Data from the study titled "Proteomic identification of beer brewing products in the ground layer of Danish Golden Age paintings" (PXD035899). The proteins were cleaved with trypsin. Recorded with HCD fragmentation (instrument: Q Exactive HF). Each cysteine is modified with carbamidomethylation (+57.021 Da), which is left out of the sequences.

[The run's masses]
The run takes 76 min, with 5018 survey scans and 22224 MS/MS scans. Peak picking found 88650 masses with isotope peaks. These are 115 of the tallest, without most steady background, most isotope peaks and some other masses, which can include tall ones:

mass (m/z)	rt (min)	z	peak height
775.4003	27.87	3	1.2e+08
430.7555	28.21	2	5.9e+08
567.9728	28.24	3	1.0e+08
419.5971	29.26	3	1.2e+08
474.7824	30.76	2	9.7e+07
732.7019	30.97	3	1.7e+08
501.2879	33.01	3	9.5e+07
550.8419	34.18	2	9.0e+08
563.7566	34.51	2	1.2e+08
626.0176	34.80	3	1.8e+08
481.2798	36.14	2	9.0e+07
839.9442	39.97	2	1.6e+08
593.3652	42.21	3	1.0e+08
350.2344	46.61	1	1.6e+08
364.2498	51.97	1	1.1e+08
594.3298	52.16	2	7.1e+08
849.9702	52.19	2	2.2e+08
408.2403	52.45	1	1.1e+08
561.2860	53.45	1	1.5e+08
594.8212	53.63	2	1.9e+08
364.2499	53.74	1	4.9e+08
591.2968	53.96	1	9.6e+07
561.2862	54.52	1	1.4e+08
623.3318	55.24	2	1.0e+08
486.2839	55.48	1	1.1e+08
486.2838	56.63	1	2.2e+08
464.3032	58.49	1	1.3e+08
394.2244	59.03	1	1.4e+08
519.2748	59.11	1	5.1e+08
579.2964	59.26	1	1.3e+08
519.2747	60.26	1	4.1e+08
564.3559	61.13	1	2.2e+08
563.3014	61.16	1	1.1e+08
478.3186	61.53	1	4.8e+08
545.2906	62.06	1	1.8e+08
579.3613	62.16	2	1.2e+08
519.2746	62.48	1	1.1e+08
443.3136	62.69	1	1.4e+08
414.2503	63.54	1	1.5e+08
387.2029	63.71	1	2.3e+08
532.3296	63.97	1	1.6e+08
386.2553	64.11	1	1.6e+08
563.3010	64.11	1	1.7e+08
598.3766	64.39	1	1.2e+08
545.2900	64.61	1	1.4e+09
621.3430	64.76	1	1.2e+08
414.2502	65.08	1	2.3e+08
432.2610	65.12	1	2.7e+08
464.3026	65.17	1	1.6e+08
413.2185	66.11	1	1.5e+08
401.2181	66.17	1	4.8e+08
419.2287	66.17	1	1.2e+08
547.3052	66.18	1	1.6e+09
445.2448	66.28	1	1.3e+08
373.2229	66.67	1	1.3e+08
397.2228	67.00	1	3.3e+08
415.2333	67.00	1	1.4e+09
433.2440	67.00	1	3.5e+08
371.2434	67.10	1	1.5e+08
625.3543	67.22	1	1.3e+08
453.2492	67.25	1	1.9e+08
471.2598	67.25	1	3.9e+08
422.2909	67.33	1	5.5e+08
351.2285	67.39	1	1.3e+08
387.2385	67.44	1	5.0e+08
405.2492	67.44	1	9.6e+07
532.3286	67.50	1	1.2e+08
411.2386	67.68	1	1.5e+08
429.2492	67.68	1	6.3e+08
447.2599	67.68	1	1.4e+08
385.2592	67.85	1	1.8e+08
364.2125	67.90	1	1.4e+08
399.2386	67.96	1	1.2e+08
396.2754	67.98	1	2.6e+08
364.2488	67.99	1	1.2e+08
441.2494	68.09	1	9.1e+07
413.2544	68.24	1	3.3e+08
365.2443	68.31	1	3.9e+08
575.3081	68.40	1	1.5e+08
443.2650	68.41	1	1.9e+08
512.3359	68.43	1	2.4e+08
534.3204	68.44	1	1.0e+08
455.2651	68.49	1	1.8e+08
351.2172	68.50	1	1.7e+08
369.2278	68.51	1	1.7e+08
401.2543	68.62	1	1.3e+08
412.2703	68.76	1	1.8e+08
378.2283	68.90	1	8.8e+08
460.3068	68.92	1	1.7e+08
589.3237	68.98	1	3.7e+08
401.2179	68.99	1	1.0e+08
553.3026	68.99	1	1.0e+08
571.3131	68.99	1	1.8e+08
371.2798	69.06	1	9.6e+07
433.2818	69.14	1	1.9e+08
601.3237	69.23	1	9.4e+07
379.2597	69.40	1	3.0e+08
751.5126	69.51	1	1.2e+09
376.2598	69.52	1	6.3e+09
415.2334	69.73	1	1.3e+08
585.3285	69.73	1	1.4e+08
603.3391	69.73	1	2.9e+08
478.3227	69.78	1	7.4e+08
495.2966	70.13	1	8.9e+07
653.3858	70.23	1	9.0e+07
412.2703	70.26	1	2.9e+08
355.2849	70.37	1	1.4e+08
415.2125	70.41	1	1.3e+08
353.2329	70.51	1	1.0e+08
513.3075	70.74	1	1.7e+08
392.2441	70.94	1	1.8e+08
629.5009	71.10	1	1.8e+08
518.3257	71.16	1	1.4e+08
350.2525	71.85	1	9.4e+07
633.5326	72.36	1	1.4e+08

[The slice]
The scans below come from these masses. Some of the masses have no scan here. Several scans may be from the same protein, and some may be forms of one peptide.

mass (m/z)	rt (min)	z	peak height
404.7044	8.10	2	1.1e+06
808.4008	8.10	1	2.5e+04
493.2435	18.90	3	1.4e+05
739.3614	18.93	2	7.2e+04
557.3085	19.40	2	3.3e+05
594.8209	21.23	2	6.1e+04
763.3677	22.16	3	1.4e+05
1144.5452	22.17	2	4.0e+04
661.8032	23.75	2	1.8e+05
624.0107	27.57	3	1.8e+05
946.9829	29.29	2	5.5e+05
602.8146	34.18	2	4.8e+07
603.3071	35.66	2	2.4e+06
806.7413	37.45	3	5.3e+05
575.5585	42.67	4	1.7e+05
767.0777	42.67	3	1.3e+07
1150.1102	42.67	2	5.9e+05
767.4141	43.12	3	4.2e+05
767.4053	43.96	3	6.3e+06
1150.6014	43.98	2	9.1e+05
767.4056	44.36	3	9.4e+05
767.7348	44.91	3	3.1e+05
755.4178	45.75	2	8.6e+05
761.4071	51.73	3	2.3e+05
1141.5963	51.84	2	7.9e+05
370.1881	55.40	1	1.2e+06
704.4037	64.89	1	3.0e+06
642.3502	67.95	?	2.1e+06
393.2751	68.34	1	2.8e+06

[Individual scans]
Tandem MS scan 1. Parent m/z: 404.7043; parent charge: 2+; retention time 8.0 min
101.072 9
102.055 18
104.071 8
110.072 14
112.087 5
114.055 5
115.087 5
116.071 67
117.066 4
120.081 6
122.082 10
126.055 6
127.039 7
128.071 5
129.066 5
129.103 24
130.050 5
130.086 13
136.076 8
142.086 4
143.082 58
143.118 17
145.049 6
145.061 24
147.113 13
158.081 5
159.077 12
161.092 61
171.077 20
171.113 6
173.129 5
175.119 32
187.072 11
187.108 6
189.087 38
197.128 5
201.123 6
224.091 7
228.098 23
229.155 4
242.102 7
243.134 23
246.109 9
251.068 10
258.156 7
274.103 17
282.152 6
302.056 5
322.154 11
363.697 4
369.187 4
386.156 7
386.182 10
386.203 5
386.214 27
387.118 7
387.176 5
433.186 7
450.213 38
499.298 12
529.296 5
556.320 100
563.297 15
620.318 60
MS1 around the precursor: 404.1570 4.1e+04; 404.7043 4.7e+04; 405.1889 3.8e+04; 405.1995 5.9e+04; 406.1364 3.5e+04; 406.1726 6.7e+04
Possible peptides:
- STGLQM(+15.99)R, probability 99%
Protein: Glutenin, high molecular weight subunit DY10 (GLU-D1-2B, P10387, Triticum aestivum) (or a close relative)
What each peak is:
* 101.072 = Q immonium
* 112.087 = R-NH3 immonium
* 161.092 = a2
* 171.077 = b2-H2O
* 175.119 = y1
* 189.087 = b2
* 228.098 = b3-H2O
* 246.109 = b3
* 258.156 = y2-CH4SO
* 282.152 = y4(2+)
* 322.154 = y2
* 386.214 = y3-CH4SO
* 433.186 = y3-NH3
* 450.213 = y3
* 499.298 = y4-CH4SO
* 556.320 = y5-CH4SO
* 563.297 = y4
* 620.318 = y5

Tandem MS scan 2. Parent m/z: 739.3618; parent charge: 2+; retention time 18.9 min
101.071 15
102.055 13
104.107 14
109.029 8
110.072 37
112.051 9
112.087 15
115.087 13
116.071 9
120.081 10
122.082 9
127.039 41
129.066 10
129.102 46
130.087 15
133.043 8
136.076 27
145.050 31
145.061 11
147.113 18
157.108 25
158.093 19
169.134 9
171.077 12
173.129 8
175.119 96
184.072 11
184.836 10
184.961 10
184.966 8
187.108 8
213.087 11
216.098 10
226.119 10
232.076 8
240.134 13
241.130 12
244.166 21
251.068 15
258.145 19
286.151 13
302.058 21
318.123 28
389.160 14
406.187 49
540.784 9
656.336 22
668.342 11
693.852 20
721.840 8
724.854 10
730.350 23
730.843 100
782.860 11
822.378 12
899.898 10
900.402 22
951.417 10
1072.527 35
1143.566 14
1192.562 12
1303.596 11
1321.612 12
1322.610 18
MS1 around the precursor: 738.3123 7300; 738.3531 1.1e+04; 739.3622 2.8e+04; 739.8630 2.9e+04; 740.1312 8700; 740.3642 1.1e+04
Possible peptides:
- RELQESSLEACR, probability 99%
Protein: Glutenin, high molecular weight subunit DY10 (GLU-D1-2B, P10387, Triticum aestivum) (or a close relative)
What each peak is:
* 101.071 = Q immonium
* 102.055 = E immonium
* 112.087 = R-NH3 immonium
* 133.043 = C(cam) immonium
* 157.108 = y1-H2O
* 158.093 = y1-NH3
* 175.119 = y1
* 286.151 = b2
* 318.123 = y2-NH3
* 389.160 = y3-NH3
* 406.187 = y3
* 656.336 = b5
* 730.350 = p-H2O(2+)
* 730.843 = p-NH3(2+)
* 822.378 = y7
* 951.417 = y8
* 1072.527 = b9
* 1143.566 = b10
* 1192.562 = y10
* 1303.596 = b11
* 1321.612 = y11
* 1322.610 = y11 isotope

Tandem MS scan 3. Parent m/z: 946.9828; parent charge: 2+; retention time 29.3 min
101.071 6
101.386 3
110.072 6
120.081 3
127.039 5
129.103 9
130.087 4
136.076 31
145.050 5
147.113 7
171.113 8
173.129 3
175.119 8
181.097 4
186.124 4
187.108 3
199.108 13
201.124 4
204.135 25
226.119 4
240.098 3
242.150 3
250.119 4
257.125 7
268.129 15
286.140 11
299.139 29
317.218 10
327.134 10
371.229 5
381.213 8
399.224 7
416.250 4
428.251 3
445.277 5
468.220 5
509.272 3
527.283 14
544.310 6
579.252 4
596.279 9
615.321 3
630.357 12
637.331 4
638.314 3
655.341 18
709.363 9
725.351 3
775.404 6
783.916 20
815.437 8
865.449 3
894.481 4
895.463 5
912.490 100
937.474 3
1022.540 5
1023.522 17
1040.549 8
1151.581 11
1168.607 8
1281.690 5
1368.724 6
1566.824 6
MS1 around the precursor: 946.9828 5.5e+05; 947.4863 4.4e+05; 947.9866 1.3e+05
Possible peptides:
- YYPTSLQQPGQGQQIGK, probability 99%
Protein: Glutenin, high molecular weight subunit DY10 (GLU-D1-2B, P10387, Triticum aestivum) (or a close relative)
What each peak is:
* 101.071 = Q immonium
* 129.103 = y1-H2O
* 130.087 = y1-NH3
* 136.076 = Y immonium
* 147.113 = y1
* 171.113 = internal-IG
* 173.129 = internal-SL-CO
* 181.097 = internal-PT-H2O
* 186.124 = y2-H2O
* 187.108 = y2-NH3
* 199.108 = internal-PT
* 201.124 = internal-SL
* 204.135 = y2
* 226.119 = internal-QP
* 242.150 = internal-LQ
* 257.125 = internal-QQ
* 268.129 = internal-PTS-H2O
* 286.140 = internal-PTS
* 299.139 = a2
* 317.218 = y3
* 327.134 = b2
* 399.224 = internal-PTSL
* 428.251 = y4-NH3
* 445.277 = y4
* 468.220 = internal-PGQGQ
* 527.283 = internal-PTSLQ
* 596.279 = internal-PGQGQQ
* 630.357 = y6
* 655.341 = internal-PTSLQQ
* 725.351 = b6
* 775.404 = y15-NH3(2+)
* 783.916 = y15(2+)
* 815.437 = y8
* 865.449 = y16(2+)
* 895.463 = y9-NH3
* 912.490 = y9
* 1023.522 = y10-NH3
* 1040.549 = y10
* 1151.581 = y11-NH3
* 1168.607 = y11
* 1281.690 = y12
* 1368.724 = y13
* 1566.824 = y15

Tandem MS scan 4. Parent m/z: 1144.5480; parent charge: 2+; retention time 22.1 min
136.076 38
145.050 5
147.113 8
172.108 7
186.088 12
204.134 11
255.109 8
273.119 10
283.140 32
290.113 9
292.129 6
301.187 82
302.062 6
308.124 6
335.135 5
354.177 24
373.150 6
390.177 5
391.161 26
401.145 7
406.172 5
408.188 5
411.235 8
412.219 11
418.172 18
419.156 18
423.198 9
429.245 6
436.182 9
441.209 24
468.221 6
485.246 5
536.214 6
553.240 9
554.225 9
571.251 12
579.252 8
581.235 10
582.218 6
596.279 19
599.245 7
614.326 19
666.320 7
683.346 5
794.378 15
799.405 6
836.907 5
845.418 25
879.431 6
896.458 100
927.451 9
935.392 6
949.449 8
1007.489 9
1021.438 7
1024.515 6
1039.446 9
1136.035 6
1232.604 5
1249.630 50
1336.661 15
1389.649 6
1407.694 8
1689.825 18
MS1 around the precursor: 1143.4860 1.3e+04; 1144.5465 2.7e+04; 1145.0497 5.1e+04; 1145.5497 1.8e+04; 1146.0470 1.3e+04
Possible peptides:
- QGSYYPGQASPQQPGQGQQPGK, probability 99%
Protein: Glutenin, high molecular weight subunit DY10 (GLU-D1-2B, P10387, Triticum aestivum) (or a close relative)
What each peak is:
* 136.076 = Y immonium
* 147.113 = y1
* 186.088 = b2
* 204.134 = y2
* 255.109 = b3-H2O
* 273.119 = b3
* 283.140 = internal-PGQ
* 290.113 = internal-GSY-H2O
* 301.187 = y3
* 308.124 = internal-GSY
* 354.177 = internal-PQQ
* 408.188 = a4
* 411.235 = y4-H2O
* 412.219 = y4-NH3
* 418.172 = b4-H2O
* 419.156 = b4-NH3
* 429.245 = y4
* 436.182 = b4
* 441.209 = internal-SPQQ
* 468.221 = internal-PGQGQ
* 571.251 = a5
* 581.235 = b5-H2O
* 582.218 = b5-NH3
* 596.279 = internal-PGQGQQ
* 599.245 = b5
* 614.326 = y6
* 799.405 = y8
* 836.907 = y17-NH3(2+)
* 845.418 = y17(2+)
* 879.431 = y9-NH3
* 896.458 = y9
* 935.392 = b9-NH3
* 1007.489 = y10-NH3
* 1021.438 = b10-H2O
* 1024.515 = y10
* 1039.446 = b10
* 1136.035 = p-NH3(2+)
* 1232.604 = y12-NH3
* 1249.630 = y12
* 1336.661 = y13
* 1407.694 = y14
* 1689.825 = y17

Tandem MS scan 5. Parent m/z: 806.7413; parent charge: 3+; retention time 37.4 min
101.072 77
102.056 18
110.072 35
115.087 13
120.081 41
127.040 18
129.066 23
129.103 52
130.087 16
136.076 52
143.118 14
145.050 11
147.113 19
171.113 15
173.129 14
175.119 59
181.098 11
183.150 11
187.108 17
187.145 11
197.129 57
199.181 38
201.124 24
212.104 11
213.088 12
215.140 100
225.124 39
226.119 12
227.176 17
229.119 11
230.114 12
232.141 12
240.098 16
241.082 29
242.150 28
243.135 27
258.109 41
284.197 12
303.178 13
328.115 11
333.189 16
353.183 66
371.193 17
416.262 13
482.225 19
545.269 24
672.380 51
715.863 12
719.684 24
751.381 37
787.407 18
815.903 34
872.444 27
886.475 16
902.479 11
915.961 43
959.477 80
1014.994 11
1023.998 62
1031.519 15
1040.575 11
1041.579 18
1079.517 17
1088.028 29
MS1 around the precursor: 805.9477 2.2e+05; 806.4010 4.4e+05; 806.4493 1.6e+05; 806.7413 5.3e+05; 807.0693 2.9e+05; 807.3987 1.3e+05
Possible peptides:
- ELQESSLEACRQ(+0.98)VVDQQLAGR selected as M+1, probability 90%
Protein: Glutenin, high molecular weight subunit DY10 (GLU-D1-2B, P10387, Triticum aestivum) (or a close relative)
What each peak is:
* 101.072 = Q immonium
* 102.056 = a1
* 129.066 = internal-AG
* 173.129 = internal-SL-CO
* 175.119 = y1
* 201.124 = internal-SL
* 215.140 = a2
* 225.124 = b2-H2O
* 229.119 = internal-Q(+0.98)V
* 230.114 = internal-QE-CO
* 232.141 = y2
* 240.098 = internal-QE-H2O
* 242.150 = internal-LQ
* 243.135 = b2
* 258.109 = internal-QE
* 303.178 = y3
* 353.183 = b3-H2O
* 371.193 = b3
* 416.262 = y4
* 482.225 = b4-H2O
* 672.380 = y6
* 715.863 = y12(2+)
* 751.381 = y13(2+)
* 787.407 = y7
* 872.444 = y15(2+)
* 886.475 = y8
* 915.961 = y16(2+)
* 959.477 = y17(2+)
* 1014.994 = y18-H2O(2+)
* 1023.998 = y18(2+)
* 1079.517 = y19-NH3(2+)
* 1088.028 = y19(2+)

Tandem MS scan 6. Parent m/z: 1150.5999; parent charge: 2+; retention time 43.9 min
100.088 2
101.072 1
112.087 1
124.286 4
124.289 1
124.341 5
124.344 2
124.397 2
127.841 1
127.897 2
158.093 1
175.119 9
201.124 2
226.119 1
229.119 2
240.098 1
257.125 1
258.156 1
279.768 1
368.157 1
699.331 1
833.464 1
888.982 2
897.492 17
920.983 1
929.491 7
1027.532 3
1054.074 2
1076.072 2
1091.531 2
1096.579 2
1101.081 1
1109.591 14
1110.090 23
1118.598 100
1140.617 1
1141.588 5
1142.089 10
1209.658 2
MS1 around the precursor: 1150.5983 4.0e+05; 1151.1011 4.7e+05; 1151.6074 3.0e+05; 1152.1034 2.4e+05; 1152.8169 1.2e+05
Possible peptides:
- Q(+0.98)VVDQQLAGRLPWSTGLQM(+15.99)R, probability 75%
- Q(+0.98)VVDQQLAGRLP(+15.99)WSTGLQMR, probability 5%
Protein: Glutenin, high molecular weight subunit DY10 (GLU-D1-2B, P10387, Triticum aestivum) (or a close relative)
What each peak is, assuming the first:
* 101.072 = Q immonium
* 112.087 = R-NH3 immonium
* 158.093 = y1-NH3
* 175.119 = y1
* 201.124 = a2
* 229.119 = b2
* 258.156 = y2-CH4SO
* 699.331 = b6
* 897.492 = y16-CH4SO(2+)
* 920.983 = y16-NH3(2+)
* 929.491 = y16(2+)
* 1027.532 = y18-H2O(2+)
* 1091.531 = y9
* 1096.579 = b10
* 1118.598 = p-CH4SO(2+)
* 1140.617 = y10-CH4SO
* 1141.588 = p-H2O(2+)
* 1142.089 = p-NH3(2+)
* 1209.658 = b11

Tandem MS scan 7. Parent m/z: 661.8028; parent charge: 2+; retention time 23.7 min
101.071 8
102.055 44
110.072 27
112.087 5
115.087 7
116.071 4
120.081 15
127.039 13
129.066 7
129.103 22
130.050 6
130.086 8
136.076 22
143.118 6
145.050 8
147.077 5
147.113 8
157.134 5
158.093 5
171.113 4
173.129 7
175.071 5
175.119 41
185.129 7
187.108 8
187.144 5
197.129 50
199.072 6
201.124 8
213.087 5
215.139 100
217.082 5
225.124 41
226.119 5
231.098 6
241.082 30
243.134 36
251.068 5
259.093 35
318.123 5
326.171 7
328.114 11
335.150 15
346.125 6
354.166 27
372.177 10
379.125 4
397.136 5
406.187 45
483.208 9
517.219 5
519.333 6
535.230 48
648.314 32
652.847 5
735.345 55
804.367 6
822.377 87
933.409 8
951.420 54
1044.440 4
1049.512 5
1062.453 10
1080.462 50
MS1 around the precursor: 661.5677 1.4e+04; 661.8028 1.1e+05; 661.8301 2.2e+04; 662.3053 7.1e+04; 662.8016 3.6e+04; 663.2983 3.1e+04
Relative to scan 2, this peptide measures about 155.12 Da lighter. The peaks in common include scan 2's y1, y3, y7 and y8.
Possible peptides:
- ELQ(+0.98)ESSLEACR, probability 99%
Protein: Glutenin, high molecular weight subunit DY10 (GLU-D1-2B, P10387, Triticum aestivum) (or a close relative)
What each peak is:
* 102.055 = a1
* 112.087 = R-NH3 immonium
* 147.077 = internal-SS-CO
* 158.093 = y1-NH3
* 173.129 = internal-SL-CO
* 175.071 = internal-SS
* 175.119 = y1
* 199.072 = internal-ES-H2O
* 201.124 = internal-SL
* 215.139 = a2
* 217.082 = internal-ES
* 225.124 = b2-H2O
* 231.098 = internal-Q(+0.98)E-CO
* 241.082 = internal-Q(+0.98)E-H2O
* 243.134 = b2
* 259.093 = internal-Q(+0.98)E
* 318.123 = y2-NH3
* 328.114 = internal-Q(+0.98)ES-H2O
* 335.150 = y2
* 346.125 = internal-Q(+0.98)ES
* 354.166 = b3-H2O
* 372.177 = b3
* 406.187 = y3
* 483.208 = b4-H2O
* 517.219 = y4-H2O
* 535.230 = y4
* 648.314 = y5
* 735.345 = y6
* 804.367 = y7-H2O
* 822.377 = y7
* 933.409 = y8-H2O
* 951.420 = y8
* 1062.453 = y9-H2O
* 1080.462 = y9

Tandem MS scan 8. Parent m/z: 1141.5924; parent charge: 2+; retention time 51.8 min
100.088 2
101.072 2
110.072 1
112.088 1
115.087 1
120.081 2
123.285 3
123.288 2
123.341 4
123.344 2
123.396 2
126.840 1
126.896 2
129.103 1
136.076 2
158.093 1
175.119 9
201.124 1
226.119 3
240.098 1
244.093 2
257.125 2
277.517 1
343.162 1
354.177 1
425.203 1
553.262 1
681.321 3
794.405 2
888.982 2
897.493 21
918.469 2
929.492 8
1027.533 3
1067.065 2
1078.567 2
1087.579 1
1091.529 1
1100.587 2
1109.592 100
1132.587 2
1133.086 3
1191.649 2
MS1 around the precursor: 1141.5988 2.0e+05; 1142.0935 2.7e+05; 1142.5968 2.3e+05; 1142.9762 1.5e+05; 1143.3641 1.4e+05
Possible peptides:
- (-17.03)-QVVDQQLAGRLPWSTGLQM(+15.99)R, probability 90%
Protein: Glutenin, high molecular weight subunit DY10 (GLU-D1-2B, P10387, Triticum aestivum) (or a close relative)
What each peak is:
* 101.072 = Q immonium
* 112.088 = R-NH3 immonium
* 158.093 = y1-NH3
* 175.119 = y1
* 425.203 = b4
* 553.262 = b5
* 681.321 = b6
* 794.405 = b7
* 897.493 = y16-CH4SO(2+)
* 929.492 = y16(2+)
* 1027.533 = y18-H2O(2+)
* 1078.567 = b10
* 1091.529 = y9
* 1109.592 = p-CH4SO(2+)
* 1132.587 = p-H2O(2+)
* 1133.086 = p-NH3(2+)
* 1191.649 = b11

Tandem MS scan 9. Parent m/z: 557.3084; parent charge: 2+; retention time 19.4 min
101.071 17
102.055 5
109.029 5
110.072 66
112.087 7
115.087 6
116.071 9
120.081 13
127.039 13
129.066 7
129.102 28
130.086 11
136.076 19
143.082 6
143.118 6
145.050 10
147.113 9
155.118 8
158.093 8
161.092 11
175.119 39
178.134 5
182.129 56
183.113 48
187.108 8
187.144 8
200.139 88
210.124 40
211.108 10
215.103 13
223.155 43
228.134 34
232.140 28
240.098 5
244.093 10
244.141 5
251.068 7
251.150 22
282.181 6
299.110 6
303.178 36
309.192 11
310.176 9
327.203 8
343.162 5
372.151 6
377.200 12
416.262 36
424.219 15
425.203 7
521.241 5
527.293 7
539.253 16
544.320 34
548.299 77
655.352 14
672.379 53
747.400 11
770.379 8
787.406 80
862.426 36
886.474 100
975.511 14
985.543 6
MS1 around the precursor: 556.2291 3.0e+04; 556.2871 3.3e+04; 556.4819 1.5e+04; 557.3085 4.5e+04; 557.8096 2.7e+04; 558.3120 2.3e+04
Possible peptides:
- QVVDQQLAGR, probability 99%
Protein: Glutenin, high molecular weight subunit DY10 (GLU-D1-2B, P10387, Triticum aestivum) (or a close relative)
What each peak is:
* 101.071 = a1
* 112.087 = R-NH3 immonium
* 129.066 = internal-AG
* 158.093 = y1-NH3
* 175.119 = y1
* 187.108 = internal-VD-CO
* 200.139 = a2
* 210.124 = b2-H2O
* 211.108 = b2-NH3
* 215.103 = internal-VD
* 228.134 = b2
* 232.140 = y2
* 244.093 = internal-DQ
* 303.178 = y3
* 309.192 = b3-H2O
* 310.176 = b3-NH3
* 327.203 = b3
* 343.162 = internal-VDQ
* 372.151 = internal-DQQ
* 416.262 = y4
* 424.219 = b4-H2O
* 425.203 = b4-NH3
* 527.293 = y5-NH3
* 544.320 = y5
* 548.299 = p-H2O(2+)
* 655.352 = y6-NH3
* 672.379 = y6
* 770.379 = y7-NH3
* 787.406 = y7
* 886.474 = y8
* 985.543 = y9

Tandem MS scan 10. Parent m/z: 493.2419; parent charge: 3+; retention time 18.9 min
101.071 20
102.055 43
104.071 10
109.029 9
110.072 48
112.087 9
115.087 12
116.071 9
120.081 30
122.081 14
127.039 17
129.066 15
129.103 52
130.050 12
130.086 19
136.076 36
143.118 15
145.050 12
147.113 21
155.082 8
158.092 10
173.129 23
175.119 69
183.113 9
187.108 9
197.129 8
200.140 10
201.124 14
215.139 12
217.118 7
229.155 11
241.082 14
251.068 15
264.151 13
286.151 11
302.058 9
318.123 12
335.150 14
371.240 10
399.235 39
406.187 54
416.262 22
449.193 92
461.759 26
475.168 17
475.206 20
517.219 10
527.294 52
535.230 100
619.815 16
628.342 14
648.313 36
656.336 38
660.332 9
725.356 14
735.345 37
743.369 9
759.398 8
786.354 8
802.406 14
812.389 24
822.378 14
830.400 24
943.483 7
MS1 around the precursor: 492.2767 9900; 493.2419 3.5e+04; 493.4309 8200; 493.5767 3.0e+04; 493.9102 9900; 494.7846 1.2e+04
The same neutral mass as scan 2, at another charge and at about the same time. Shared peaks include that scan's b2, b5, y1, y3 and y7.
Possible peptides:
- RELQESSLEACR, probability 99%
Protein: Glutenin, high molecular weight subunit DY10 (GLU-D1-2B, P10387, Triticum aestivum) (or a close relative)
What each peak is:
* 101.071 = Q immonium
* 102.055 = E immonium
* 112.087 = R-NH3 immonium
* 158.092 = y1-NH3
* 173.129 = internal-SL-CO
* 175.119 = y1
* 183.113 = internal-SL-H2O
* 201.124 = internal-SL
* 264.151 = b4(2+)
* 286.151 = b2
* 318.123 = y2-NH3
* 335.150 = y2
* 371.240 = a3
* 399.235 = b3
* 406.187 = y3
* 517.219 = y4-H2O
* 527.294 = b4
* 535.230 = y4
* 628.342 = a5
* 648.313 = y5
* 656.336 = b5
* 725.356 = b6-H2O
* 735.345 = y6
* 743.369 = b6
* 802.406 = a7
* 812.389 = b7-H2O
* 822.378 = y7
* 830.400 = b7
* 943.483 = b8

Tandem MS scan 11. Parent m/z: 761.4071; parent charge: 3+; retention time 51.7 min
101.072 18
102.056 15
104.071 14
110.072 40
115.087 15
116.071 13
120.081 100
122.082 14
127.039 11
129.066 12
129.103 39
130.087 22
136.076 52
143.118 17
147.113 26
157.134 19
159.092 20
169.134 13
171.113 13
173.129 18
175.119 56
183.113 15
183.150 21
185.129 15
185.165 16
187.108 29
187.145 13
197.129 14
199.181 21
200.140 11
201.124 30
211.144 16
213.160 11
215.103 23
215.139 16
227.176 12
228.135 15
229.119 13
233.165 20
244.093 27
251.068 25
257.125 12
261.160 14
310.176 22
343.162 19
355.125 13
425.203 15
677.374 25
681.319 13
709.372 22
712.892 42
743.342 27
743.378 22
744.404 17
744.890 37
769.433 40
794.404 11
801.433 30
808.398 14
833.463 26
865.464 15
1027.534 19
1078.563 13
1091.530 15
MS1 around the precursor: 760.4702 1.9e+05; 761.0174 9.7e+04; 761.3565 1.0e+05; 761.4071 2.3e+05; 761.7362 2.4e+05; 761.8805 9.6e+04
Same neutral mass as scan 8, in a different charge state and at about the same time. Shared peaks include scan 8's b4, b6, b7, b10, y1 and y9.
Possible peptides:
- (-17.03)-QVVDQQLAGRLPWSTGLQM(+15.99)R, probability 90%
Protein: Glutenin, high molecular weight subunit DY10 (GLU-D1-2B, P10387, Triticum aestivum) (or a close relative)
What each peak is:
* 101.072 = Q immonium
* 159.092 = W immonium
* 175.119 = y1
* 183.113 = a2
* 310.176 = b3
* 343.162 = internal-VDQ
* 425.203 = b4
* 677.374 = y12-CH4SO(2+)
* 681.319 = b6
* 709.372 = y12(2+)
* 712.892 = y13-CH4SO(2+)
* 744.404 = y7-CH4SO
* 744.890 = y13(2+)
* 769.433 = y14-CH4SO(2+)
* 794.404 = b7
* 801.433 = y14(2+)
* 808.398 = y7
* 833.463 = y15-CH4SO(2+)
* 865.464 = y15(2+)
* 1027.534 = y18-H2O(2+)
* 1078.563 = b10
* 1091.530 = y9

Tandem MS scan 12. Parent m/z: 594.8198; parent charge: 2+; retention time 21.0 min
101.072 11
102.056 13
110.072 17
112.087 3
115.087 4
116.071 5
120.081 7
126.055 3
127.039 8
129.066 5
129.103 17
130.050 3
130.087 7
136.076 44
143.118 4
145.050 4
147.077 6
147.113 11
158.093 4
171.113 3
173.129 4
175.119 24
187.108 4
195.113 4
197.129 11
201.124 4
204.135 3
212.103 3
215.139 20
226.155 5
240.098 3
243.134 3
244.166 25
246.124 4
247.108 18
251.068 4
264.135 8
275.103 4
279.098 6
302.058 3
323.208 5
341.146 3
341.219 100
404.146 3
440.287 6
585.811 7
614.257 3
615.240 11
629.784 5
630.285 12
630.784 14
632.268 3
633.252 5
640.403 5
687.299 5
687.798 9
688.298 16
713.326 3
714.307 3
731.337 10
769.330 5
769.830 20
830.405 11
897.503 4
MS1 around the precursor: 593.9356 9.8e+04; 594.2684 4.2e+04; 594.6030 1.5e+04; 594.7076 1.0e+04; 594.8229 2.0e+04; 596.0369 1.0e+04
Possible peptides:
- QYEQTVVPPK, probability 99%
Protein: Glutenin, high molecular weight subunit DY10 (GLU-D1-2B, P10387, Triticum aestivum) (or a close relative)
What each peak is:
* 101.072 = a1
* 102.056 = E immonium
* 129.103 = y1-H2O
* 130.087 = y1-NH3
* 136.076 = Y immonium
* 147.113 = y1
* 173.129 = internal-TV-CO
* 195.113 = internal-PP
* 197.129 = internal-VP
* 201.124 = internal-TV
* 226.155 = y2-H2O
* 244.166 = y2
* 264.135 = a2
* 275.103 = b2-NH3
* 323.208 = y3-H2O
* 341.219 = y3
* 404.146 = b3-NH3
* 440.287 = y4
* 585.811 = p-H2O(2+)
* 632.268 = b5-H2O
* 633.252 = b5-NH3
* 640.403 = y6
* 731.337 = b6-H2O
* 830.405 = b7-H2O
* 897.503 = y8

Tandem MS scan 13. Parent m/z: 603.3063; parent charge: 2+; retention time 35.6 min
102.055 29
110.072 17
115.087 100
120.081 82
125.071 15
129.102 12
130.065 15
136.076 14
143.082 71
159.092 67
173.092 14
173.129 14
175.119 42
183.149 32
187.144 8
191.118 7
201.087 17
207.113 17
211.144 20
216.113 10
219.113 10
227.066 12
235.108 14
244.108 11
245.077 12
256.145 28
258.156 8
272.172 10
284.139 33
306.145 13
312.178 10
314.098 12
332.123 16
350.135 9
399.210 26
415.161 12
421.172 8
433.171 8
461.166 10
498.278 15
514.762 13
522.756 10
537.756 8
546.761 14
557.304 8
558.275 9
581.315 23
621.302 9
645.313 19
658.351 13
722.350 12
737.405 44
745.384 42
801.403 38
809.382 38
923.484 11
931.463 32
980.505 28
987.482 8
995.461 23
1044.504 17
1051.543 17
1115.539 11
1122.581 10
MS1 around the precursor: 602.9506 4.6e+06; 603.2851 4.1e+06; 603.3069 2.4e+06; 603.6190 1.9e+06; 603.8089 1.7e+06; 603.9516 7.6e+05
Possible peptides:
- LPWSTGLQ(+0.98)M(+15.99)R, probability 95%
Protein: Glutenin, high molecular weight subunit DY10 (GLU-D1-2B, P10387, Triticum aestivum) (or a close relative)
What each peak is:
* 159.092 = W immonium
* 175.119 = y1
* 183.149 = a2
* 211.144 = b2
* 258.156 = y2-CH4SO
* 514.762 = y9-CH4SO(2+)
* 537.756 = y9-H2O(2+)
* 546.761 = y9(2+)
* 557.304 = y5-CH4SO
* 621.302 = y5
* 658.351 = y6-CH4SO
* 722.350 = y6
* 737.405 = b7-H2O
* 745.384 = y7-CH4SO
* 809.382 = y7
* 931.463 = y8-CH4SO
* 995.461 = y8

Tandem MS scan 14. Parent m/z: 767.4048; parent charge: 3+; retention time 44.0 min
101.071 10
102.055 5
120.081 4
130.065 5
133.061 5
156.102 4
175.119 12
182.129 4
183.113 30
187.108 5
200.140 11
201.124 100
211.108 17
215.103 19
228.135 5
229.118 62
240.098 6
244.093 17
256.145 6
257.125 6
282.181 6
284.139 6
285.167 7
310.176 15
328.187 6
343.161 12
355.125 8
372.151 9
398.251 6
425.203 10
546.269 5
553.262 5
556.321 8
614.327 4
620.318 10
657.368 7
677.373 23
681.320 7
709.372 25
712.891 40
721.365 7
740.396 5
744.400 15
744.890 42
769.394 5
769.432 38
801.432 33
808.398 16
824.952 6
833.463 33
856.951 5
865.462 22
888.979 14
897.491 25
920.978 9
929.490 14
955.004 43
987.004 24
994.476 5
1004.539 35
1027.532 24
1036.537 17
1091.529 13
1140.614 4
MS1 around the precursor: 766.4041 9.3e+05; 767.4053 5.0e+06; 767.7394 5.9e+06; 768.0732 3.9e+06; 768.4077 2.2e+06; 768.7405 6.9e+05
Relative to scan 11, this peptide measures about 17.99 Da heavier. The peaks in common include scan 11's y1, y7, y9, y12(2+), y13(2+), y14(2+) and y15(2+).
Possible peptides:
- Q(+0.98)VVDQQLAGRLPWSTGLQM(+15.99)R, probability 99%
Protein: Glutenin, high molecular weight subunit DY10 (GLU-D1-2B, P10387, Triticum aestivum) (or a close relative)
What each peak is:
* 101.071 = Q immonium
* 102.055 = a1
* 175.119 = y1
* 187.108 = internal-VD-CO
* 201.124 = a2
* 211.108 = b2-H2O
* 215.103 = internal-VD
* 229.118 = b2
* 244.093 = internal-DQ
* 256.145 = internal-PW-CO
* 257.125 = internal-QQ
* 284.139 = internal-PW
* 285.167 = internal-AGR
* 310.176 = b3-H2O
* 328.187 = b3
* 343.161 = internal-VDQ
* 372.151 = internal-DQQ
* 398.251 = internal-LAGR
* 425.203 = b4-H2O
* 546.269 = y9(2+)
* 553.262 = b5-H2O
* 556.321 = y5-CH4SO
* 620.318 = y5
* 657.368 = y6-CH4SO
* 677.373 = y12-CH4SO(2+)
* 681.320 = b6-H2O
* 709.372 = y12(2+)
* 712.891 = y13-CH4SO(2+)
* 721.365 = y6
* 744.400 = y7-CH4SO
* 744.890 = y13(2+)
* 769.432 = y14-CH4SO(2+)
* 801.432 = y14(2+)
* 808.398 = y7
* 833.463 = y15-CH4SO(2+)
* 856.951 = y15-NH3(2+)
* 865.462 = y15(2+)
* 897.491 = y16-CH4SO(2+)
* 920.978 = y16-NH3(2+)
* 929.490 = y16(2+)
* 955.004 = y17-CH4SO(2+)
* 987.004 = y17(2+)
* 994.476 = y8
* 1004.539 = y18-CH4SO(2+)
* 1027.532 = y18-H2O(2+)
* 1036.537 = y18(2+)
* 1091.529 = y9
* 1140.614 = y10-CH4SO

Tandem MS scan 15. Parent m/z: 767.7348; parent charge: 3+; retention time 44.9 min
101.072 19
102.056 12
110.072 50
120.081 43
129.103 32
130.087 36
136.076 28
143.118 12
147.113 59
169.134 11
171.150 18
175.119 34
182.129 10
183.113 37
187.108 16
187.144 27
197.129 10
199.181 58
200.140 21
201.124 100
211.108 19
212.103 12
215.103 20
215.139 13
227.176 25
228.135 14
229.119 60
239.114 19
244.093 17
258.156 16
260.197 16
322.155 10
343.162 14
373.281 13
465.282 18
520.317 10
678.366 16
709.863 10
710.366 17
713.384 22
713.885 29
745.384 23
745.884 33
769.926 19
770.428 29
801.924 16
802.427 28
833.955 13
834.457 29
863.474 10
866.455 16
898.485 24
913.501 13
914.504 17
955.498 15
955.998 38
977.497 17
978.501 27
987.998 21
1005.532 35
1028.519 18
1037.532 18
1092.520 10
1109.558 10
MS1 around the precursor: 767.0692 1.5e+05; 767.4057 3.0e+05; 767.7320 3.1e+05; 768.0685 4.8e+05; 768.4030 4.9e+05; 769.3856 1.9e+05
Relative to scan 14, this peptide measures about 0.99 Da heavier. Recurring here: that scan's y1. Moved by the same mass, divided by the ion's charge: that scan's y9 to 1092.520, y12(2+) to 709.863, y13(2+) to 745.384, y14(2+) to 801.924.
Possible peptides:
- QVVDQQ(+0.98)LAGRLPWSTGLQ(+0.98)M(+15.99)R, probability 70%
- QVVDQ(+0.98)QLAGRLPWSTGLQ(+0.98)M(+15.99)R, probability 5%
Protein: Glutenin, high molecular weight subunit DY10 (GLU-D1-2B, P10387, Triticum aestivum) (or a close relative), if the peptide is right
What each peak is, assuming the first:
* 101.072 = a1
* 175.119 = y1
* 200.140 = a2
* 211.108 = b2-NH3
* 228.135 = b2
* 258.156 = y2-CH4SO
* 322.155 = y2
* 709.863 = y12(2+)
* 713.384 = y13-CH4SO(2+)
* 713.885 = y13-CH4SO(2+) isotope
* 745.384 = y13(2+)
* 745.884 = y13(2+) isotope
* 769.926 = y14-CH4SO(2+)
* 770.428 = y14-CH4SO(2+) isotope
* 801.924 = y14(2+)
* 802.427 = y14(2+) isotope
* 866.455 = y15(2+)
* 955.998 = y17-CH4SO(2+)
* 987.998 = y17(2+)
* 1005.532 = y18-CH4SO(2+)
* 1028.519 = y18-H2O(2+)
* 1037.532 = y18(2+)
* 1092.520 = y9

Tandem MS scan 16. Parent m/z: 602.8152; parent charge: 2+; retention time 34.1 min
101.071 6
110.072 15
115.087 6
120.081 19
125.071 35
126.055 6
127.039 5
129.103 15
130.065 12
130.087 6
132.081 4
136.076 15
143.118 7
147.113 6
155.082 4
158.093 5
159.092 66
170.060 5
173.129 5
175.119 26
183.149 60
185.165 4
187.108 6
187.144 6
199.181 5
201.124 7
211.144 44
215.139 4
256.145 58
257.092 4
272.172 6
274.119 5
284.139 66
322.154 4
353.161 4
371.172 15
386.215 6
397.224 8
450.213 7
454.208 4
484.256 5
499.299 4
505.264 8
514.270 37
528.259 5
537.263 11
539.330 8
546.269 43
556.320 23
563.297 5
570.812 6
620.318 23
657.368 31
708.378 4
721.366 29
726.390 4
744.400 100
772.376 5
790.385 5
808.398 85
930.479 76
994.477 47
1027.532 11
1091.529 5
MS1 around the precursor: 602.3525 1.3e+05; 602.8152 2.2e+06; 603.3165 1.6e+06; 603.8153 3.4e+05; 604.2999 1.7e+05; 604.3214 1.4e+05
Against scan 13, the neutral mass is about 0.98 Da lighter. The peaks in common include that scan's b2 and y1. Moved by the same mass, divided by the ion's charge: that scan's y5 to 620.318, y6 to 721.366, y7 to 808.398, y8 to 994.477, y9(2+) to 546.269.
Possible peptides:
- LPWSTGLQM(+15.99)R, probability 99%
Protein: Glutenin, high molecular weight subunit DY10 (GLU-D1-2B, P10387, Triticum aestivum) (or a close relative)
What each peak is:
* 101.071 = Q immonium
* 158.093 = y1-NH3
* 159.092 = W immonium
* 175.119 = y1
* 183.149 = a2
* 211.144 = b2
* 256.145 = internal-PW-CO
* 274.119 = internal-WS
* 284.139 = internal-PW
* 322.154 = y2
* 353.161 = internal-PWS-H2O
* 371.172 = internal-PWS
* 386.215 = y3-CH4SO
* 397.224 = b3
* 450.213 = y3
* 484.256 = b4
* 499.299 = y4-CH4SO
* 514.270 = y9-CH4SO(2+)
* 537.263 = y9-H2O(2+)
* 546.269 = y9(2+)
* 556.320 = y5-CH4SO
* 563.297 = y4
* 570.812 = p-CH4SO(2+)
* 620.318 = y5
* 657.368 = y6-CH4SO
* 721.366 = y6
* 744.400 = y7-CH4SO
* 790.385 = y7-H2O
* 808.398 = y7
* 930.479 = y8-CH4SO
* 994.477 = y8
* 1027.532 = y9-CH4SO
* 1091.529 = y9

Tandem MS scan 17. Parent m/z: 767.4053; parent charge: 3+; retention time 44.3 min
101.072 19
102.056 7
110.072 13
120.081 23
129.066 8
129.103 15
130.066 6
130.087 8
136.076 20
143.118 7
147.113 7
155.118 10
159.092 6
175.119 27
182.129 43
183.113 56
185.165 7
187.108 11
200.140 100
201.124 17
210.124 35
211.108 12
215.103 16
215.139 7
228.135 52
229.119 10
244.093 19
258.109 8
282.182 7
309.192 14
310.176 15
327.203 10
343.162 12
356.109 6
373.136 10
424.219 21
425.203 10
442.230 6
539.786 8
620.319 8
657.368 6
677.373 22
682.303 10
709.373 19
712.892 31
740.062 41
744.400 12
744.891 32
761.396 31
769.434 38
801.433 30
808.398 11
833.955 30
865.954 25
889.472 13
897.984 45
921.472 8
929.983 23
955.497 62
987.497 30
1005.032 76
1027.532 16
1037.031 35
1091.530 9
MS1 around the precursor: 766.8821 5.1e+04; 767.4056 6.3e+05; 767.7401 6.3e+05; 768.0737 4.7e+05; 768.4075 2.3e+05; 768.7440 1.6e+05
Same precursor as scan 14 and at about the same time. A modification may sit on another residue here, which would move the fragments between the two sites. Shared peaks include that scan's y1, y5, y7, y9, y12(2+), y13(2+) and y14(2+).
Possible peptides:
- QVVDQQ(+0.98)LAGRLPWSTGLQM(+15.99)R, probability 95%
Protein: Glutenin, high molecular weight subunit DY10 (GLU-D1-2B, P10387, Triticum aestivum) (or a close relative)
What each peak is:
* 101.072 = a1
* 129.066 = internal-AG
* 159.092 = W immonium
* 175.119 = y1
* 187.108 = internal-VD-CO
* 200.140 = a2
* 210.124 = b2-H2O
* 211.108 = b2-NH3
* 215.103 = internal-VD
* 228.135 = b2
* 244.093 = internal-DQ
* 258.109 = internal-QQ(+0.98)
* 309.192 = b3-H2O
* 310.176 = b3-NH3
* 327.203 = b3
* 343.162 = internal-VDQ
* 373.136 = internal-DQQ(+0.98)
* 424.219 = b4-H2O
* 425.203 = b4-NH3
* 442.230 = b4
* 539.786 = b10-H2O(2+)
* 620.319 = y5
* 657.368 = y6-CH4SO
* 677.373 = y12-CH4SO(2+)
* 682.303 = b6-NH3
* 709.373 = y12(2+)
* 712.892 = y13-CH4SO(2+)
* 744.400 = y7-CH4SO
* 744.891 = y13(2+)
* 761.396 = p-H2O(3+)
* 769.434 = y14-CH4SO(2+)
* 801.433 = y14(2+)
* 808.398 = y7
* 833.955 = y15-CH4SO(2+)
* 865.954 = y15(2+)
* 897.984 = y16-CH4SO(2+)
* 921.472 = y16-NH3(2+)
* 929.983 = y16(2+)
* 955.497 = y17-CH4SO(2+)
* 987.497 = y17(2+)
* 1005.032 = y18-CH4SO(2+)
* 1027.532 = y9-CH4SO
* 1037.031 = y18(2+)
* 1091.530 = y9

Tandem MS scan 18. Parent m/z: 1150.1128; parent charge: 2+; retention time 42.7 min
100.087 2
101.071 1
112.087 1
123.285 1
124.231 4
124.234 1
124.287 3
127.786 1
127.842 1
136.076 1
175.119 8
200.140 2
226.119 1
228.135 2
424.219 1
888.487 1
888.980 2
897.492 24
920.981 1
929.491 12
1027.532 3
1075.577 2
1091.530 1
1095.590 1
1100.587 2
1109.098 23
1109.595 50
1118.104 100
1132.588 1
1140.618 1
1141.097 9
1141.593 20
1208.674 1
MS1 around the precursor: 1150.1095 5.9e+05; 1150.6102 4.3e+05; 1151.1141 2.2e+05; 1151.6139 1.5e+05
Against scan 14, the neutral mass is about 0.98 Da lighter. Recurring here: that scan's y1, y9 and y16(2+). Moved by the same mass: that scan's b2 to 228.135.
Possible peptides:
- QVVDQQLAGRLPWSTGLQM(+15.99)R, probability 90%
Protein: Glutenin, high molecular weight subunit DY10 (GLU-D1-2B, P10387, Triticum aestivum) (or a close relative)
What each peak is:
* 101.071 = a1
* 112.087 = R-NH3 immonium
* 175.119 = y1
* 200.140 = a2
* 228.135 = b2
* 424.219 = b4-H2O
* 897.492 = y16-CH4SO(2+)
* 920.981 = y16-NH3(2+)
* 929.491 = y16(2+)
* 1027.532 = y18-H2O(2+)
* 1091.530 = y9
* 1095.590 = b10
* 1118.104 = p-CH4SO(2+)
* 1140.618 = y10-CH4SO
* 1141.097 = p-H2O(2+)
* 1141.593 = p-NH3(2+)
* 1208.674 = b11

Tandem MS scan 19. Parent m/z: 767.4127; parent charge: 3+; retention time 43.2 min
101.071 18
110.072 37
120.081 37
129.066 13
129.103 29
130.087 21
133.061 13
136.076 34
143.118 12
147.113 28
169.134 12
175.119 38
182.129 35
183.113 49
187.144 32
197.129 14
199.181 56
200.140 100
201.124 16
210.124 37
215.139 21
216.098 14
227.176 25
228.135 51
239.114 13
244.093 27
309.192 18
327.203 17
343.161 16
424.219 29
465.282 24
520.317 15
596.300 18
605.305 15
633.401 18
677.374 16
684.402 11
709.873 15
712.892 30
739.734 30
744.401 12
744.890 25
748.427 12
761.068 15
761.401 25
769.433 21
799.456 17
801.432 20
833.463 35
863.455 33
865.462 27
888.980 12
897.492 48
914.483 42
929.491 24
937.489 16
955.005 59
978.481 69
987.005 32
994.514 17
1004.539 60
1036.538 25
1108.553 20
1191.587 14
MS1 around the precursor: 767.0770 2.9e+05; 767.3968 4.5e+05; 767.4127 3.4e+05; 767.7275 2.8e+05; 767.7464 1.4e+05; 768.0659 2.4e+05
Possible peptides:
- QVVDQQLAGRLP(+15.99)WSTGLQMR selected as M+1, probability 75%
- QVVDQQLAGRLPWSTGLQM(+15.99)R selected as M+1, probability 15%
Protein: Glutenin, high molecular weight subunit DY10 (GLU-D1-2B, P10387, Triticum aestivum) (or a close relative)
What each peak is, assuming the first:
* 101.071 = a1
* 175.119 = y1
* 200.140 = a2
* 210.124 = b2-H2O
* 228.135 = b2
* 309.192 = b3-H2O
* 327.203 = b3
* 343.161 = internal-VDQ
* 424.219 = b4-H2O
* 744.890 = y13(2+)
* 761.068 = p-H2O(3+)
* 761.401 = p-NH3(3+)
* 801.432 = y14(2+)
* 865.462 = y15(2+)
* 929.491 = y16(2+)
* 978.481 = y8
* 987.005 = y17(2+)
* 1036.538 = y18(2+)

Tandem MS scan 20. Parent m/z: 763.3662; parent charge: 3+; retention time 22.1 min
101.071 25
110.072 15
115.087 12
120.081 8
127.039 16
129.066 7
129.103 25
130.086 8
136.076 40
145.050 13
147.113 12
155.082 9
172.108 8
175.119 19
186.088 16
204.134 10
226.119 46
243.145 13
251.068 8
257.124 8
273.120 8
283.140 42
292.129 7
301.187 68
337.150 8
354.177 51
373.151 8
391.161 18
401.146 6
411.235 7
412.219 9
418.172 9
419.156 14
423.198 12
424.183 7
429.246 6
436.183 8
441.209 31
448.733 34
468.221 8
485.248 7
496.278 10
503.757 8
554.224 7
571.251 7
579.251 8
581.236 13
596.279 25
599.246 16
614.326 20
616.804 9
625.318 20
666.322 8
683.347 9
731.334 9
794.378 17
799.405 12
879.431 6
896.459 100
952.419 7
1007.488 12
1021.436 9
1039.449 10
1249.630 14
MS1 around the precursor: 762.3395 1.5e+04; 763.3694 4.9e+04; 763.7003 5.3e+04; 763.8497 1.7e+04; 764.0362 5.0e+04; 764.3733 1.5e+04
Same neutral mass as scan 4, at another charge and at about the same time. Recurring here: scan 4's y1, y2, y3, y4, y6, y8, y9 and y12.
Possible peptides:
- QGSYYPGQASPQQPGQGQQPGK, probability 99%
Protein: Glutenin, high molecular weight subunit DY10 (GLU-D1-2B, P10387, Triticum aestivum) (or a close relative)
What each peak is:
* 101.071 = a1
* 129.103 = y1-H2O
* 130.086 = y1-NH3
* 136.076 = Y immonium
* 147.113 = y1
* 155.082 = internal-PG
* 186.088 = b2
* 204.134 = y2
* 226.119 = internal-PQ
* 257.124 = internal-QQ
* 273.120 = b3
* 283.140 = internal-PGQ
* 301.187 = y3
* 354.177 = internal-PQQ
* 411.235 = y4-H2O
* 412.219 = y4-NH3
* 418.172 = b4-H2O
* 419.156 = b4-NH3
* 429.246 = y4
* 436.183 = b4
* 441.209 = internal-SPQQ
* 448.733 = y9(2+)
* 468.221 = internal-PGQGQ
* 571.251 = a5
* 581.236 = b5-H2O
* 596.279 = internal-PGQGQQ
* 599.246 = b5
* 614.326 = y6
* 616.804 = y12-NH3(2+)
* 625.318 = y12(2+)
* 799.405 = y8
* 879.431 = y9-NH3
* 896.459 = y9
* 952.419 = b9
* 1007.488 = y10-NH3
* 1021.436 = b10-H2O
* 1039.449 = b10
* 1249.630 = y12

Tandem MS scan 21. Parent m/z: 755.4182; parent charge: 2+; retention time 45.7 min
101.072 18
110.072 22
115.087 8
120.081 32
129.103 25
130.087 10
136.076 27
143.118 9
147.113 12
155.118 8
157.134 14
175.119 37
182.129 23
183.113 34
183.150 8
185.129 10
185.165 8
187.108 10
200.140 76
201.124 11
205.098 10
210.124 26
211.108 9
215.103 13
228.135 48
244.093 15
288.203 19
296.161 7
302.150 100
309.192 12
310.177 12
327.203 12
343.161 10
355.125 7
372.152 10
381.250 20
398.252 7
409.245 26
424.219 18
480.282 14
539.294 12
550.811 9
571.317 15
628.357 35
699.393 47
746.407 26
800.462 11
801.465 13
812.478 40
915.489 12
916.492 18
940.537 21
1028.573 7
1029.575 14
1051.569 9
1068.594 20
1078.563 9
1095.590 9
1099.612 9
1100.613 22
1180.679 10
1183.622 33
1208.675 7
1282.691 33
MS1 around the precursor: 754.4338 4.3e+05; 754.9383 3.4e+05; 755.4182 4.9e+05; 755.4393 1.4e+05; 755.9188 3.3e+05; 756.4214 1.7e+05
Against scan 9, this peptide measures about 396.22 Da heavier. The peaks in common include scan 9's b2 and b3. Shifted by that mass: scan 9's y2 to 628.357 (y5 here), y3 to 699.393 (y6 here), y4 to 812.478 (y7 here), y5 to 940.537 (y8 here), y6 to 1068.594 (y9 here).
Possible peptides:
- QVVDQQLAGRLPW, probability 99%
Protein: Glutenin, high molecular weight subunit DY10 (GLU-D1-2B, P10387, Triticum aestivum) (or a close relative)
What each peak is:
* 101.072 = a1
* 157.134 = internal-LA-CO
* 185.129 = internal-LA
* 187.108 = internal-VD-CO
* 200.140 = a2
* 205.098 = y1
* 210.124 = b2-H2O
* 211.108 = b2-NH3
* 215.103 = internal-VD
* 228.135 = b2
* 244.093 = internal-DQ
* 302.150 = y2
* 309.192 = b3-H2O
* 310.177 = b3-NH3
* 327.203 = b3
* 343.161 = internal-VDQ
* 372.152 = internal-DQQ
* 398.252 = internal-LAGR
* 424.219 = b4-H2O
* 539.294 = b10-H2O(2+)
* 628.357 = y5
* 699.393 = y6
* 746.407 = p-H2O(2+)
* 812.478 = y7
* 940.537 = y8
* 1051.569 = y9-NH3
* 1068.594 = y9
* 1078.563 = b10-NH3
* 1095.590 = b10
* 1180.679 = a11
* 1183.622 = y10
* 1208.675 = b11
* 1282.691 = y11

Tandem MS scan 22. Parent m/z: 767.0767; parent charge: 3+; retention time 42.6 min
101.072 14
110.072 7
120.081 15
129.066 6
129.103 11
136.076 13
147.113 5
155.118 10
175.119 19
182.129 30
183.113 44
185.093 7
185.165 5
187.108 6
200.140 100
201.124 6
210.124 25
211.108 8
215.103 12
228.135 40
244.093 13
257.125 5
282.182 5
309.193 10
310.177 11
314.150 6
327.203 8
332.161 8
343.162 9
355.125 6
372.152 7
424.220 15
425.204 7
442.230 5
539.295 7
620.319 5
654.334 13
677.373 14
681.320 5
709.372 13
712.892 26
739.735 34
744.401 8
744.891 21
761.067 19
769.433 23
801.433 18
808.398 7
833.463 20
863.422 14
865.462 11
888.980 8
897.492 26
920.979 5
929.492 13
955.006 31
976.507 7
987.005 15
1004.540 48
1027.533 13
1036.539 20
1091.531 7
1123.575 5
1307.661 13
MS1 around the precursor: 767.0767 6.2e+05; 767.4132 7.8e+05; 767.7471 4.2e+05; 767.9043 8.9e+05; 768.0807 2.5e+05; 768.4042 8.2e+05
Same neutral mass as scan 18, at another charge and at about the same time. The peaks in common include that scan's b2, y1, y9 and y16(2+).
Possible peptides:
- QVVDQQLAGRLPWSTGLQM(+15.99)R, probability 99%
Protein: Glutenin, high molecular weight subunit DY10 (GLU-D1-2B, P10387, Triticum aestivum) (or a close relative)
What each peak is:
* 101.072 = a1
* 129.066 = internal-AG
* 175.119 = y1
* 187.108 = internal-VD-CO
* 200.140 = a2
* 210.124 = b2-H2O
* 211.108 = b2-NH3
* 215.103 = internal-VD
* 228.135 = b2
* 244.093 = internal-DQ
* 257.125 = internal-QQ
* 309.193 = b3-H2O
* 310.177 = b3-NH3
* 327.203 = b3
* 343.162 = internal-VDQ
* 372.152 = internal-DQQ
* 424.220 = b4-H2O
* 425.204 = b4-NH3
* 442.230 = b4
* 539.295 = b10-H2O(2+)
* 620.319 = y5
* 677.373 = y12-CH4SO(2+)
* 681.320 = b6-NH3
* 709.372 = y12(2+)
* 712.892 = y13-CH4SO(2+)
* 744.401 = y7-CH4SO
* 744.891 = y13(2+)
* 761.067 = p-H2O(3+)
* 769.433 = y14-CH4SO(2+)
* 801.433 = y14(2+)
* 808.398 = y7
* 833.463 = y15-CH4SO(2+)
* 865.462 = y15(2+)
* 897.492 = y16-CH4SO(2+)
* 920.979 = y16-NH3(2+)
* 929.492 = y16(2+)
* 955.006 = y17-CH4SO(2+)
* 987.005 = y17(2+)
* 1004.540 = y18-CH4SO(2+)
* 1027.533 = y18-H2O(2+)
* 1036.539 = y18(2+)
* 1091.531 = y9

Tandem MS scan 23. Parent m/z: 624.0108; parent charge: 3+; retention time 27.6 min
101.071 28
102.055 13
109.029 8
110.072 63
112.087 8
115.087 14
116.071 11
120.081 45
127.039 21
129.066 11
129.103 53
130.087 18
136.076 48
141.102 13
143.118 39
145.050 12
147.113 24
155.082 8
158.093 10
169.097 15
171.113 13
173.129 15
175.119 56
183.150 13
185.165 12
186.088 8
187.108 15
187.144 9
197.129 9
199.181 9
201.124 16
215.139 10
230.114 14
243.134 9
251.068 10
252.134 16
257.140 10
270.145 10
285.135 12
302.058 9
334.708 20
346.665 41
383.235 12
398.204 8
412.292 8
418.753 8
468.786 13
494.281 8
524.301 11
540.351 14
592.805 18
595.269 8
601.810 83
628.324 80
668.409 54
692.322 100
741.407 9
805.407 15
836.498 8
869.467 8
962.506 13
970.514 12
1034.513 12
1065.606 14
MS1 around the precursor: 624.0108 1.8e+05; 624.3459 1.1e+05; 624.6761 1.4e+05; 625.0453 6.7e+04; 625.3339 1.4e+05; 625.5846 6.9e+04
Possible peptides:
- VAK(+14.02)VQQPATQLPIM(+15.99)CR, probability 85%
Protein: a variant or close relative of Glutenin, high molecular weight subunit DY10 (GLU-D1-2B, P10387, Triticum aestivum)
What each peak is:
* 101.071 = Q immonium
* 112.087 = R-NH3 immonium
* 141.102 = internal-PA-CO
* 143.118 = a2
* 158.093 = y1-NH3
* 169.097 = internal-PA
* 171.113 = b2
* 175.119 = y1
* 230.114 = internal-TQ
* 252.134 = internal-PAT-H2O
* 270.145 = internal-PAT
* 334.708 = b6(2+)
* 346.665 = y5(2+)
* 383.235 = b7(2+)
* 398.204 = internal-QPAT
* 412.292 = b4
* 418.753 = b8(2+)
* 524.301 = b10-H2O(2+)
* 540.351 = b5
* 592.805 = y10-H2O(2+)
* 595.269 = y4
* 601.810 = y10(2+)
* 628.324 = y5-CH4SO
* 668.409 = b6
* 692.322 = y5
* 741.407 = y6-CH4SO
* 805.407 = y6
* 836.498 = b8
* 869.467 = y7-CH4SO
* 970.514 = y8-CH4SO
* 1034.513 = y8
* 1065.606 = b10

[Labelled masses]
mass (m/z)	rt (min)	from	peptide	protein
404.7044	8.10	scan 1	STGLQM(+15.99)R	GLU-D1-2B (or a close relative)
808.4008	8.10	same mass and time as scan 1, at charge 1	STGLQM(+15.99)R	GLU-D1-2B (or a close relative)
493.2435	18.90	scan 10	RELQESSLEACR	GLU-D1-2B (or a close relative)
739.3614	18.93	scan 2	RELQESSLEACR	GLU-D1-2B (or a close relative)
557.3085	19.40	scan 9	QVVDQQLAGR	GLU-D1-2B (or a close relative)
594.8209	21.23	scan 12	QYEQTVVPPK	GLU-D1-2B (or a close relative)
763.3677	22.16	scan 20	QGSYYPGQASPQQPGQGQQPGK	GLU-D1-2B (or a close relative)
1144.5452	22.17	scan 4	QGSYYPGQASPQQPGQGQQPGK	GLU-D1-2B (or a close relative)
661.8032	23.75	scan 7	ELQ(+0.98)ESSLEACR	GLU-D1-2B (or a close relative)
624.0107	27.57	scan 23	VAK(+14.02)VQQPATQLPIM(+15.99)CR	a variant or close relative of GLU-D1-2B
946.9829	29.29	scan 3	YYPTSLQQPGQGQQIGK	GLU-D1-2B (or a close relative)
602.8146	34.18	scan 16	LPWSTGLQM(+15.99)R	GLU-D1-2B (or a close relative)
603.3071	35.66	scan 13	LPWSTGLQ(+0.98)M(+15.99)R	GLU-D1-2B (or a close relative)
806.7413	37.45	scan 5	ELQESSLEACRQ(+0.98)VVDQQLAGR selected as M+1	GLU-D1-2B (or a close relative)
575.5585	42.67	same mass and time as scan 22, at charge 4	QVVDQQLAGRLPWSTGLQM(+15.99)R	GLU-D1-2B (or a close relative)
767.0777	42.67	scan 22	QVVDQQLAGRLPWSTGLQM(+15.99)R	GLU-D1-2B (or a close relative)
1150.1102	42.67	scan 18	QVVDQQLAGRLPWSTGLQM(+15.99)R	GLU-D1-2B (or a close relative)
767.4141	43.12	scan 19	QVVDQQLAGRLP(+15.99)WSTGLQMR selected as M+1 (site uncertain)	GLU-D1-2B (or a close relative)
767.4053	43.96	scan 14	Q(+0.98)VVDQQLAGRLPWSTGLQM(+15.99)R	GLU-D1-2B (or a close relative)
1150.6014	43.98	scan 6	Q(+0.98)VVDQQLAGRLPWSTGLQM(+15.99)R (site uncertain)	GLU-D1-2B (or a close relative)
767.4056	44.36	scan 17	QVVDQQ(+0.98)LAGRLPWSTGLQM(+15.99)R	GLU-D1-2B (or a close relative)
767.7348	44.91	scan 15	QVVDQQ(+0.98)LAGRLPWSTGLQ(+0.98)M(+15.99)R (uncertain)	GLU-D1-2B (or a close relative), if the peptide is right
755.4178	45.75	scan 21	QVVDQQLAGRLPW	GLU-D1-2B (or a close relative)
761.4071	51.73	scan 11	(-17.03)-QVVDQQLAGRLPWSTGLQM(+15.99)R	GLU-D1-2B (or a close relative)
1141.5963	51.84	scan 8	(-17.03)-QVVDQQLAGRLPWSTGLQM(+15.99)R	GLU-D1-2B (or a close relative)
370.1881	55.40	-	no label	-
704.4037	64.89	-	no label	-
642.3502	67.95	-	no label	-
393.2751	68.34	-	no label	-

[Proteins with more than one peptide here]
- Scans 1, 2, 3, 4, 5, 6, 7, 8, 9, 10, 11, 12, 13, 14, 16, 17, 18, 19, 20, 21, 22 and 23: 12 peptides of Glutenin, high molecular weight subunit DY10 (GLU-D1-2B, P10387, Triticum aestivum) or of its close relatives. Scan 15 may belong here too.